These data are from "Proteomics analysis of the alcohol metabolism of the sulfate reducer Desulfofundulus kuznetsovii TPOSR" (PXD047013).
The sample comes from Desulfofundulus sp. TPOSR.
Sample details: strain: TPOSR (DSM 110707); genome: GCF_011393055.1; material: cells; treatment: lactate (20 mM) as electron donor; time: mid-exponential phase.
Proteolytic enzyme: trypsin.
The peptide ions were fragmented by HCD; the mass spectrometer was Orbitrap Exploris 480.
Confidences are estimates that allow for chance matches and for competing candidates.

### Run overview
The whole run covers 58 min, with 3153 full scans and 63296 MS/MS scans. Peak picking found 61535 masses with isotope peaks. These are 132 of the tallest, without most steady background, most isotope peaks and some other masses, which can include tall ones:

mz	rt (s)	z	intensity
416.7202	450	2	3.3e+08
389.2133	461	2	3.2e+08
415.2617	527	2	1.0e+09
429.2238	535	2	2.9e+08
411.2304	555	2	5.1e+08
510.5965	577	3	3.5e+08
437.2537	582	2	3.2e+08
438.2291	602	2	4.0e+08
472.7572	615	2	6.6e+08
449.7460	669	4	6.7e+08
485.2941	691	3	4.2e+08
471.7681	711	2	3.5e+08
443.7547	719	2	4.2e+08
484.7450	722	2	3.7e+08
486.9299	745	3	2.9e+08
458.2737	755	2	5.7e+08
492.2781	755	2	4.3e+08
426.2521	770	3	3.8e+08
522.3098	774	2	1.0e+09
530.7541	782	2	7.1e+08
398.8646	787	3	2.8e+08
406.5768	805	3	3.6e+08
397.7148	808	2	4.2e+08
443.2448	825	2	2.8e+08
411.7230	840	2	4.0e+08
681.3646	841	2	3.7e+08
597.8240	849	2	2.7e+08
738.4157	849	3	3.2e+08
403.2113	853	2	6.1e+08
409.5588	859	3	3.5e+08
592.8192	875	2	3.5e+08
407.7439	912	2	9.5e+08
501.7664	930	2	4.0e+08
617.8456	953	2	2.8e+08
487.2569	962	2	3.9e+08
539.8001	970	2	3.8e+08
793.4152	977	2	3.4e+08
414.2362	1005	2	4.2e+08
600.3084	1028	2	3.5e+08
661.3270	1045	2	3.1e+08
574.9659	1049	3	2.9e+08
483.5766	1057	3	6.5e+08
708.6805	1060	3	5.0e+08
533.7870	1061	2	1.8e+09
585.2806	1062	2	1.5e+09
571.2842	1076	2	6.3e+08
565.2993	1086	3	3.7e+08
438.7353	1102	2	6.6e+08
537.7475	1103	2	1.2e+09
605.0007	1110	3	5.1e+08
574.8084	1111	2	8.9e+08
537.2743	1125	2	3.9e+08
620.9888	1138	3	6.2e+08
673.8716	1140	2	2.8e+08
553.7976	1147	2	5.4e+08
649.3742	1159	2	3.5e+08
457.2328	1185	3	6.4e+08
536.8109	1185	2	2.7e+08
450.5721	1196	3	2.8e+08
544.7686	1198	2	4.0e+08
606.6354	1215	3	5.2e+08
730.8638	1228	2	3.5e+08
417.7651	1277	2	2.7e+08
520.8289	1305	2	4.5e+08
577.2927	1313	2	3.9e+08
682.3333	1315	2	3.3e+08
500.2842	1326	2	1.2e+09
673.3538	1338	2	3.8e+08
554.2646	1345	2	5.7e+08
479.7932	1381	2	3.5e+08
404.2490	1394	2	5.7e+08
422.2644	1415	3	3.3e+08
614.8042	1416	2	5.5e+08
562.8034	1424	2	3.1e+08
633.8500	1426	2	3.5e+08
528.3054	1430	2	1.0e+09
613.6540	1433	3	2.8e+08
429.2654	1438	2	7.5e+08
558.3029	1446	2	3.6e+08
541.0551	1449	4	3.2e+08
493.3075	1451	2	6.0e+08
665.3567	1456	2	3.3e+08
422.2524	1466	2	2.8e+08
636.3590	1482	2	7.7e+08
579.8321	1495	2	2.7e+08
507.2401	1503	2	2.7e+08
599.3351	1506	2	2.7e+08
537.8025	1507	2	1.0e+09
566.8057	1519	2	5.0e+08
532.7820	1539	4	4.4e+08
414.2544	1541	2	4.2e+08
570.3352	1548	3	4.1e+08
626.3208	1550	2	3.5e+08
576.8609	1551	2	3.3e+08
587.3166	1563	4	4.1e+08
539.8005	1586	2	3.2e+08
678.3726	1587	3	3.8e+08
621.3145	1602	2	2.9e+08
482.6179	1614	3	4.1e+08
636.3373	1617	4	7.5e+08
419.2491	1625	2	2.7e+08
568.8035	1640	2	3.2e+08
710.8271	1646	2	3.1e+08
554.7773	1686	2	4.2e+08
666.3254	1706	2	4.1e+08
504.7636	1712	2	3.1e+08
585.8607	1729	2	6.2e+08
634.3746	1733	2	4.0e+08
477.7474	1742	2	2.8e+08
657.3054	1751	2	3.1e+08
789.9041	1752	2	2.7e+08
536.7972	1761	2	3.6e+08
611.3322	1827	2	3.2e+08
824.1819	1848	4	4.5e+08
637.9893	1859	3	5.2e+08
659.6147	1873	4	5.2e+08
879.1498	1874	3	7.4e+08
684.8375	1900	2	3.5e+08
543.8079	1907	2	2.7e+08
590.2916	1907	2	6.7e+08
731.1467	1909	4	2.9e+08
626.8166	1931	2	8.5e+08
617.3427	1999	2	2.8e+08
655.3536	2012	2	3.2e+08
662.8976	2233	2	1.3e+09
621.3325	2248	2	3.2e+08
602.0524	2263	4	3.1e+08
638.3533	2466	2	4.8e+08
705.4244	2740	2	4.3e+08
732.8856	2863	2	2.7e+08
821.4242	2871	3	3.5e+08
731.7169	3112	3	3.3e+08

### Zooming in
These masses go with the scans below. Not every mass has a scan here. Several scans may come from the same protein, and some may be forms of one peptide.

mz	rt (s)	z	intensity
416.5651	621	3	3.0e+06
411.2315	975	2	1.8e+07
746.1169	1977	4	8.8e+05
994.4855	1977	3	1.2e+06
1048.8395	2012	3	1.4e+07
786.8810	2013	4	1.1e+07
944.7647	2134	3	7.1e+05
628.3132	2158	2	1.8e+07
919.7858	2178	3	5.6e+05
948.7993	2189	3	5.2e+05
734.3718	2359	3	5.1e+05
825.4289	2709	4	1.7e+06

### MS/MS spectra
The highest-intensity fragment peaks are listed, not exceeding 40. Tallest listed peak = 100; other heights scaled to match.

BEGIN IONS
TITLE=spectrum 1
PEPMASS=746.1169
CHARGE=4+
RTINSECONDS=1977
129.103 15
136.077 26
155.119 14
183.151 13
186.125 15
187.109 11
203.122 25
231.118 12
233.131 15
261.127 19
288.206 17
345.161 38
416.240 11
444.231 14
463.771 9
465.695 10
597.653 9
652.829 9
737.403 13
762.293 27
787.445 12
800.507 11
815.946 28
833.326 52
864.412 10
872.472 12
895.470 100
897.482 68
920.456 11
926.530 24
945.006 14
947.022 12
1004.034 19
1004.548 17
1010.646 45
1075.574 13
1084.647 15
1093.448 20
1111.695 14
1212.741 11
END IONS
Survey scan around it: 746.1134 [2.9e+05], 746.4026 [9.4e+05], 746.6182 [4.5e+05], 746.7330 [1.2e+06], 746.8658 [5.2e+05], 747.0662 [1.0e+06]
Interpretation: HSMAGYDAPYVPGWDTHGLPIEQQAIK
Probability correct: 60%
Lower-ranked matches: other (40%)
Assigned peaks:
m/z 926.530: y(8)+
m/z 463.771: y(8)++
m/z 895.470: y(16)++
m/z 945.006: y(17)++ +V
m/z 762.293: b(7)+
m/z 833.326: b(8)+ +A
m/z 465.695: b(9)++ +P
m/z 1093.448: b(10)+ +Y
m/z 129.103: y(1)-H2O+
m/z 136.077: imm. Y

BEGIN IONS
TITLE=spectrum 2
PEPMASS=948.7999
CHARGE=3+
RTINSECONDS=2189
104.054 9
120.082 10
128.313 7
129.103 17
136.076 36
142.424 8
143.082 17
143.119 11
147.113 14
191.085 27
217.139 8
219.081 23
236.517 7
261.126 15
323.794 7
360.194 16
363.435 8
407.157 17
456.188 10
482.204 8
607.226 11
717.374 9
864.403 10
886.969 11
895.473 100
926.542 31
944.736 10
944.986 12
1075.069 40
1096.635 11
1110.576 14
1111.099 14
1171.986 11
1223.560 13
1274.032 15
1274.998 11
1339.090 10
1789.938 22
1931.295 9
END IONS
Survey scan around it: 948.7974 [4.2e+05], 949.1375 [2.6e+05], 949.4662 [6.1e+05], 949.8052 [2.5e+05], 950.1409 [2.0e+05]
Interpretation: SMAGYDAPYVPGWDTHGLPIEQQAIK
Probability correct: 90%
Assigned peaks:
m/z 147.113: y(1)+ +K
m/z 926.542: y(8)+
m/z 1096.635: y(10)+ +GL
m/z 1789.938: y(16)+
m/z 895.473: y(16)++
m/z 944.986: y(17)++ +V
m/z 1075.069: y(19)++ +PY
m/z 1110.576: y(20)++ +A
m/z 219.081: b(2)+ +SM
m/z 129.103: y(1)-H2O+
m/z 886.969: y(16)-NH3++
m/z 607.226: b(6)-H2O+
m/z 191.085: a(2)+
m/z 261.126: int PY
m/z 360.194: int PYV
m/z 407.157: int AGYD
m/z 456.188: int PGWD
m/z 104.054: imm. M
m/z 136.076: imm. Y

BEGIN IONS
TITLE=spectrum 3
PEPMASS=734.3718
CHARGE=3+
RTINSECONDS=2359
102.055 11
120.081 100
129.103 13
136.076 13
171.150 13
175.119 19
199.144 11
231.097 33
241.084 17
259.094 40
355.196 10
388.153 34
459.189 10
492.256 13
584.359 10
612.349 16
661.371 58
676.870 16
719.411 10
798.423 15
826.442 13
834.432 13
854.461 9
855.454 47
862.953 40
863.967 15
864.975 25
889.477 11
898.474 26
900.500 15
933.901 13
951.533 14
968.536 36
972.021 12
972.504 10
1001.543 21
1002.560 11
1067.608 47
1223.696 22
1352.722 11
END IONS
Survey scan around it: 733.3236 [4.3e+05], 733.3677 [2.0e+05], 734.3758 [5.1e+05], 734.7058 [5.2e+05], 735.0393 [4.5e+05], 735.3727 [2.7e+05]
Interpretation: EEFAGSDLEGVVLGHPFIER
Probability correct: 99%
Assigned peaks:
m/z 175.119: y(1)+ +R
m/z 661.371: y(5)+
m/z 798.423: y(6)+ +H
m/z 855.454: y(7)+ +G
m/z 968.536: y(8)+ +L
m/z 1067.608: y(9)+ +V
m/z 1223.696: y(11)+ +GV
m/z 612.349: y(11)++
m/z 1352.722: y(12)+ +E
m/z 676.870: y(12)++
m/z 834.432: y(15)++ +SDL
m/z 862.953: y(16)++ +G
m/z 898.474: y(17)++ +A
m/z 972.021: y(18)++ +F
m/z 259.094: b(2)+ +EE
m/z 889.477: y(17)-H2O++
m/z 241.084: b(2)-H2O+
m/z 388.153: b(3)-H2O+
m/z 459.189: b(4)-H2O+
m/z 102.055: a(1)+
m/z 231.097: a(2)+
m/z 171.150: int VV-CO
m/z 199.144: int VV
m/z 120.081: imm. F

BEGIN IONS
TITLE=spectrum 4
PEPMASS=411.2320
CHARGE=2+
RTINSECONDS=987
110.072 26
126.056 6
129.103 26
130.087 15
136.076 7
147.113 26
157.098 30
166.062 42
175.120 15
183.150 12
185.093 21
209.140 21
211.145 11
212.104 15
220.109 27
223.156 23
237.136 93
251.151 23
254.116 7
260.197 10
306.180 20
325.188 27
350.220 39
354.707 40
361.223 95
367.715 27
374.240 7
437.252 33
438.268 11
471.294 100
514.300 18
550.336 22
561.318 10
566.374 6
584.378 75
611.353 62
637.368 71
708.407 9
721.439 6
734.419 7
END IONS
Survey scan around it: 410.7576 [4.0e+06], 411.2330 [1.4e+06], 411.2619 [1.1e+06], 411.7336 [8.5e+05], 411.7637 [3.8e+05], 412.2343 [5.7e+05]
Interpretation: SPSIYVR
Probability correct: 98%
Assigned peaks:
m/z 175.120: y(1)+ +R
m/z 437.252: y(3)+ +YV
m/z 550.336: y(4)+ +I
m/z 637.368: y(5)+ +S
m/z 734.419: y(6)+ +P
m/z 367.715: y(6)++
m/z 185.093: b(2)+ +SP
m/z 254.116: b(3)-H2O+
m/z 157.098: a(2)+
m/z 136.076: imm. Y
Likely interfering peptide: VHIPNIK (2+, m/z 410.76): y(1)+ 147.113, b(2)+ 237.136, y(2)+ 260.197, b(3)+ 350.220, y(3)+ 374.240, y(4)+ 471.294, b(5)+ 561.318, y(5)+ 584.378, y(6)+ 721.439

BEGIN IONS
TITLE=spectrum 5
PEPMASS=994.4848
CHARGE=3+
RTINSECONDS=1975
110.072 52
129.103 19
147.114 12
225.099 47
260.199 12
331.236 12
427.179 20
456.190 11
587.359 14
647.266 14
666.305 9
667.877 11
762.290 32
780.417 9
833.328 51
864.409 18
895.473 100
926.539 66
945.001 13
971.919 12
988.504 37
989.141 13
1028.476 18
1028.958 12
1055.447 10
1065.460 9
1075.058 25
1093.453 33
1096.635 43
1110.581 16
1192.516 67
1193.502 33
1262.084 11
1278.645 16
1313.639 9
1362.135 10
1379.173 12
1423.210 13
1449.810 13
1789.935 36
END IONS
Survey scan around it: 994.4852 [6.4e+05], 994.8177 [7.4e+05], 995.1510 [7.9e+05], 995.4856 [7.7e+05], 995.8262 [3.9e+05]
Against scan 2, the neutral mass is about 137.05 Da heavier. Recurring here: that scan's y(1)+, y(8)+, y(10)+, y(16)+, y(16)++, y(17)++, y(19)++ and y(20)++.
Interpretation: HSMAGYDAPYVPGWDTHGLPIEQQAIK
Probability correct: 99%
Assigned peaks:
m/z 147.114: y(1)+ +K
m/z 260.199: y(2)+ +I
m/z 331.236: y(3)+ +A
m/z 587.359: y(5)+ +QQ
m/z 926.539: y(8)+ +PIE
m/z 1096.635: y(10)+ +GL
m/z 667.877: y(12)++ +TH
m/z 1789.935: y(16)+
m/z 895.473: y(16)++
m/z 945.001: y(17)++ +V
m/z 1075.058: y(19)++ +PY
m/z 1110.581: y(20)++ +A
m/z 1313.639: y(24)++
m/z 1379.173: y(25)++ +M
m/z 225.099: b(2)+ +HS
m/z 427.179: b(4)+ +MA
m/z 647.266: b(6)+ +GY
m/z 762.290: b(7)+ +D
m/z 833.328: b(8)+ +A
m/z 1093.453: b(10)+ +PY
m/z 1192.516: b(11)+ +V
m/z 971.919: b(18)++
m/z 1028.476: b(19)++ +L
m/z 1262.084: b(23)++
m/z 129.103: y(1)-H2O+
m/z 1065.460: a(10)+
m/z 456.190: int PGWD
m/z 110.072: imm. H

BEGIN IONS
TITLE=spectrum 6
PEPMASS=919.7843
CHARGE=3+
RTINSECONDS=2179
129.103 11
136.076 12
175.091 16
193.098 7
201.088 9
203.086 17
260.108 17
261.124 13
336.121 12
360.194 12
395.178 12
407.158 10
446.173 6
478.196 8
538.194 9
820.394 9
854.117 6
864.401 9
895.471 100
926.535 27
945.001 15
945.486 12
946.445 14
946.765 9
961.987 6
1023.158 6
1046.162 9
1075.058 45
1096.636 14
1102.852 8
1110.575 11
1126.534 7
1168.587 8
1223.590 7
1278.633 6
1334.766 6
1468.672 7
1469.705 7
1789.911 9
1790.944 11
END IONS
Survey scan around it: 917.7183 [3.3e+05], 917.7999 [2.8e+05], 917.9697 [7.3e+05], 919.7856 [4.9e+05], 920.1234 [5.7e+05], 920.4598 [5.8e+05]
Against scan 2, the neutral mass is about 87.05 Da lighter. Recurring here: scan 2's y(8)+, y(10)+, y(16)+, y(16)++, y(17)++, y(19)++ and y(20)++.
Interpretation: MAGYDAPYVPGWDTHGLPIEQQAIK
Probability correct: 90%
Assigned peaks:
m/z 926.535: y(8)+
m/z 1096.636: y(10)+ +GL
m/z 1334.766: y(12)+ +TH
m/z 1789.911: y(16)+
m/z 895.471: y(16)++
m/z 945.001: y(17)++ +V
m/z 1075.058: y(19)++ +PY
m/z 1110.575: y(20)++ +A
m/z 203.086: b(2)+ +MA
m/z 260.108: b(3)+ +G
m/z 538.194: b(5)+ +YD
m/z 129.103: y(1)-H2O+
m/z 175.091: a(2)+
m/z 261.124: int PY
m/z 336.121: int GYD
m/z 360.194: int PYV
m/z 407.158: int AGYD
m/z 136.076: imm. Y

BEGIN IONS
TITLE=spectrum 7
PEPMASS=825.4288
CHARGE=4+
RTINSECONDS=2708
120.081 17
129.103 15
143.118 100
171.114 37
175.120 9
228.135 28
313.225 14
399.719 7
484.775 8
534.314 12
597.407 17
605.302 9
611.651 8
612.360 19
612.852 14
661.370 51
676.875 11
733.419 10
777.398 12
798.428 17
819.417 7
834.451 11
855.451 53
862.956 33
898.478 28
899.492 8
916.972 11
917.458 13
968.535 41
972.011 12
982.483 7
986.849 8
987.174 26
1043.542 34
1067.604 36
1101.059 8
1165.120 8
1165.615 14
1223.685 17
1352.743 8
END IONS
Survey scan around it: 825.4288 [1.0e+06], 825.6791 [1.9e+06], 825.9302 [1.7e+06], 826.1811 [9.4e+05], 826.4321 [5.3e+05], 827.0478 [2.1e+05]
Against scan 3, the neutral mass is about 1097.59 Da heavier. Shared peaks include scan 3's y(11)+, y(11)++, y(12)+, y(12)++, y(15)++, y(16)++, y(17)++ and y(18)++.
Interpretation: AVGLNDWTIKEEFAGSDLEGVVLGHPFIER
Probability correct: 99%
Assigned peaks:
m/z 175.120: y(1)+ +R
m/z 661.370: y(5)+
m/z 798.428: y(6)+ +H
m/z 399.719: y(6)++
m/z 855.451: y(7)+ +G
m/z 968.535: y(8)+ +L
m/z 484.775: y(8)++
m/z 1067.604: y(9)+ +V
m/z 534.314: y(9)++
m/z 1223.685: y(11)+ +GV
m/z 612.360: y(11)++
m/z 1352.743: y(12)+ +E
m/z 676.875: y(12)++
m/z 733.419: y(13)++ +L
m/z 834.451: y(15)++ +SD
m/z 862.956: y(16)++ +G
m/z 898.478: y(17)++ +A
m/z 972.011: y(18)++ +F
m/z 1101.059: y(20)++ +EE
m/z 1165.120: y(21)++ +K
m/z 986.849: y(26)+++
m/z 1043.542: y(28)+++ +GL
m/z 171.114: b(2)+ +AV
m/z 228.135: b(3)+ +G
m/z 917.458: b(17)++
m/z 143.118: a(2)+
m/z 120.081: imm. F
m/z 1165.615: y(21)++ iso1

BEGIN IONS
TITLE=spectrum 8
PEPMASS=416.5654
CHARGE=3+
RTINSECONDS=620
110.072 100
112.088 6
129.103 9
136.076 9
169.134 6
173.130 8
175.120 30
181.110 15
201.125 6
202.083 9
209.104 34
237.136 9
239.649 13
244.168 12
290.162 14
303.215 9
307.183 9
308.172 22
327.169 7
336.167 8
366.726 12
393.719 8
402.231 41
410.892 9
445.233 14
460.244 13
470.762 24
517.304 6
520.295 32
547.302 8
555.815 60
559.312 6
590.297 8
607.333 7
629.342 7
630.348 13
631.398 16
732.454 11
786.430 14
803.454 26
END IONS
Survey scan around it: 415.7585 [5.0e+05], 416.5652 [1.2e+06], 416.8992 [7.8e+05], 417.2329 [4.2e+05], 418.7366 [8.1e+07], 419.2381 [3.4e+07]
Interpretation: HAVHPVEFRR
Probability correct: 99%
Assigned peaks:
m/z 175.120: y(1)+ +R
m/z 239.649: y(3)++ +FR
m/z 607.333: y(4)+ +E
m/z 803.454: y(6)+ +PV
m/z 402.231: y(6)++
m/z 470.762: y(7)++ +H
m/z 520.295: y(8)++ +V
m/z 555.815: y(9)++ +A
m/z 209.104: b(2)+ +HA
m/z 308.172: b(3)+ +V
m/z 445.233: b(4)+ +H
m/z 786.430: y(6)-NH3+
m/z 393.719: y(6)-NH3++
m/z 547.302: y(9)-NH3++
m/z 290.162: b(3)-H2O+
m/z 181.110: a(2)+
m/z 410.892: p-NH3+++
m/z 237.136: int VH
m/z 629.342: int PVEFR
m/z 110.072: imm. H
m/z 112.088: imm. R-NH3

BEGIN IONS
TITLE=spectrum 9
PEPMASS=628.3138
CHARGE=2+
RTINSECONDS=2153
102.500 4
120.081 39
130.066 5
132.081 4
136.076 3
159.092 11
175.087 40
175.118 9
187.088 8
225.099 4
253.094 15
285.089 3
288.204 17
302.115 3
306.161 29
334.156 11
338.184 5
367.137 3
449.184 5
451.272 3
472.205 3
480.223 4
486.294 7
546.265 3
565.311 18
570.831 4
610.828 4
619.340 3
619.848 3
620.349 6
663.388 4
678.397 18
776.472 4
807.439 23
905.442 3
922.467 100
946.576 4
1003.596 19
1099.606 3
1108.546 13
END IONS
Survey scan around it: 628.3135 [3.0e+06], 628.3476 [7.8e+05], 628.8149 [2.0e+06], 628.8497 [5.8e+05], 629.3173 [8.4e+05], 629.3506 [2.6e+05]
Interpretation: FWDEINIYR
Probability correct: 99%
Assigned peaks:
m/z 175.118: y(1)+ +R
m/z 338.184: y(2)+ +Y
m/z 451.272: y(3)+ +I
m/z 565.311: y(4)+ +N
m/z 678.397: y(5)+ +I
m/z 807.439: y(6)+ +E
m/z 922.467: y(7)+ +D
m/z 1108.546: y(8)+ +W
m/z 334.156: b(2)+ +FW
m/z 449.184: b(3)+ +D
m/z 905.442: y(7)-NH3+
m/z 546.265: y(8)-NH3++
m/z 306.161: a(2)+
m/z 302.115: int WD
m/z 472.205: int DEIN
m/z 120.081: imm. F
m/z 136.076: imm. Y
m/z 159.092: imm. W
Likely interfering peptide: DHGGLIFIDLR (2+, m/z 628.35): b(2)+ 253.094, y(2)+ 288.204, b(4)+ 367.137, b(5)+ 480.223, y(5)+ 663.388, y(6)+ 776.472, y(8)+ 946.576, y(9)+ 1003.596

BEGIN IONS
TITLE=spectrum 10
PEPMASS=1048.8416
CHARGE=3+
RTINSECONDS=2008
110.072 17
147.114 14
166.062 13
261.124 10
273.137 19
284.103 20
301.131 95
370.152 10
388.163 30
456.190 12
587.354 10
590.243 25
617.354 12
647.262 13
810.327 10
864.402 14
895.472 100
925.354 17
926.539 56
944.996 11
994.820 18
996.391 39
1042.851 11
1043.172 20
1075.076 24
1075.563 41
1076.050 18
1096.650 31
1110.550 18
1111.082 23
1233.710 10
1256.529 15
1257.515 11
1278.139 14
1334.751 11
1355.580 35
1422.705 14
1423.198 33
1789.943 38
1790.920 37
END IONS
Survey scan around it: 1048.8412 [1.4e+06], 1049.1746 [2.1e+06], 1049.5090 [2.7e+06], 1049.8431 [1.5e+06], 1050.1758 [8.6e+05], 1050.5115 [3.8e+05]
Relative to scan 5, this peptide measures about 163.07 Da heavier. Shared peaks include scan 5's y(1)+, y(5)+, y(8)+, y(10)+, y(16)+, y(16)++, y(17)++ and y(19)++. Moved by the same mass: that scan's b(2)+ to 388.163 (b(3)+ here), b(4)+ to 590.243 (b(5)+ here), b(6)+ to 810.327 (b(7)+ here), b(7)+ to 925.354 (b(8)+ here), b(8)+ to 996.391 (b(9)+ here).
Interpretation: YHSMAGYDAPYVPGWDTHGLPIEQQAIK
Probability correct: 99%
Assigned peaks:
m/z 147.114: y(1)+ +K
m/z 587.354: y(5)+
m/z 926.539: y(8)+ +PIE
m/z 1096.650: y(10)+ +GL
m/z 1233.710: y(11)+ +H
m/z 617.354: y(11)++
m/z 1334.751: y(12)+ +T
m/z 1789.943: y(16)+
m/z 895.472: y(16)++
m/z 944.996: y(17)++ +V
m/z 1075.076: y(19)++ +PY
m/z 1278.139: y(23)++
m/z 1422.705: y(26)++ +SMA
m/z 301.131: b(2)+ +YH
m/z 388.163: b(3)+ +S
m/z 590.243: b(5)+ +MA
m/z 647.262: b(6)+ +G
m/z 810.327: b(7)+ +Y
m/z 925.354: b(8)+ +D
m/z 996.391: b(9)+ +A
m/z 1355.580: b(12)+ +PYV
m/z 370.152: b(3)-H2O+
m/z 273.137: a(2)+
m/z 1043.172: p-NH3+++
m/z 261.124: int PY
m/z 456.190: int PGWD
m/z 110.072: imm. H
m/z 1423.198: y(26)++ iso1

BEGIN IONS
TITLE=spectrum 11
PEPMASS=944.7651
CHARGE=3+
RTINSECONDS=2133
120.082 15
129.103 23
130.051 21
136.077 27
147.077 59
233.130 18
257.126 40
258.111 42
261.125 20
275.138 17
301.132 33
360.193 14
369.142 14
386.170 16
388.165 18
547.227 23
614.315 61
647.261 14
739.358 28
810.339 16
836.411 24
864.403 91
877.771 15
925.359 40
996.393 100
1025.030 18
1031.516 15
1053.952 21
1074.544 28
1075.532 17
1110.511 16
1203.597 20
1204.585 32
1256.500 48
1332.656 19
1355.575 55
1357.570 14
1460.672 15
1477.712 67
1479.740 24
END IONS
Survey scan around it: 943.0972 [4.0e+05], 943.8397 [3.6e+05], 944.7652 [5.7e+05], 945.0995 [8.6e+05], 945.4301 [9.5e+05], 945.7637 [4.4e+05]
Against scan 10, the neutral mass is about 312.23 Da lighter. The peaks in common include scan 10's b(2)+, b(3)+, b(6)+, b(7)+, b(8)+, b(9)+ and b(12)+. Moved by the same mass, divided by the ion's charge: scan 10's y(8)+ to 614.315 (y(5)+ here), y(16)+ to 1477.712 (y(13)+ here), y(16)++ to 739.358 (y(13)++ here).
Interpretation: YHSMAGYDAPYVPGWDTHGLPIEQQ
Probability correct: 99%
Assigned peaks:
m/z 147.077: y(1)+ +Q
m/z 275.138: y(2)+ +Q
m/z 614.315: y(5)+ +PIE
m/z 1477.712: y(13)+
m/z 739.358: y(13)++
m/z 301.132: b(2)+ +YH
m/z 388.165: b(3)+ +S
m/z 647.261: b(6)+ +MAG
m/z 810.339: b(7)+ +Y
m/z 925.359: b(8)+ +D
m/z 996.393: b(9)+ +A
m/z 547.227: b(10)++ +P
m/z 1256.500: b(11)+ +Y
m/z 1355.575: b(12)+ +V
m/z 130.051: y(1)-NH3+
m/z 257.126: y(2)-H2O+
m/z 258.111: y(2)-NH3+
m/z 386.170: y(3)-H2O+
m/z 1460.672: y(13)-NH3+
m/z 233.130: int PY-CO
m/z 261.125: int PY
m/z 360.193: int PYV
m/z 136.077: imm. Y

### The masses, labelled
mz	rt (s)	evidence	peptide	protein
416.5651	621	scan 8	HAVHPVEFRR	a variant or close relative of ileS
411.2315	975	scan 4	SPSIYVR	ileS
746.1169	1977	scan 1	HSMAGYDAPYVPGWDTHGLPIEQQAIK (uncertain)	ileS, if the peptide is right
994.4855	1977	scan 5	HSMAGYDAPYVPGWDTHGLPIEQQAIK	ileS
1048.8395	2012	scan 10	YHSMAGYDAPYVPGWDTHGLPIEQQAIK	ileS
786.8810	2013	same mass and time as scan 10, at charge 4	YHSMAGYDAPYVPGWDTHGLPIEQQAIK	ileS
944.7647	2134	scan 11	YHSMAGYDAPYVPGWDTHGLPIEQQ	ileS
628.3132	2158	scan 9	FWDEINIYR	ileS
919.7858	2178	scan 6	MAGYDAPYVPGWDTHGLPIEQQAIK	ileS
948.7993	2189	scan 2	SMAGYDAPYVPGWDTHGLPIEQQAIK	ileS
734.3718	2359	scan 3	EEFAGSDLEGVVLGHPFIER	ileS
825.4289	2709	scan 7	AVGLNDWTIKEEFAGSDLEGVVLGHPFIER	ileS

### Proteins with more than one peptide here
- Scans 2, 3, 4, 5, 6, 7, 8, 9, 10 and 11: 10 peptides of Isoleucine--tRNA ligase (ileS, A0A1M6CHS0, Desulfofundulus thermosubterraneus) or of its close relatives. Scan 1 may belong here too.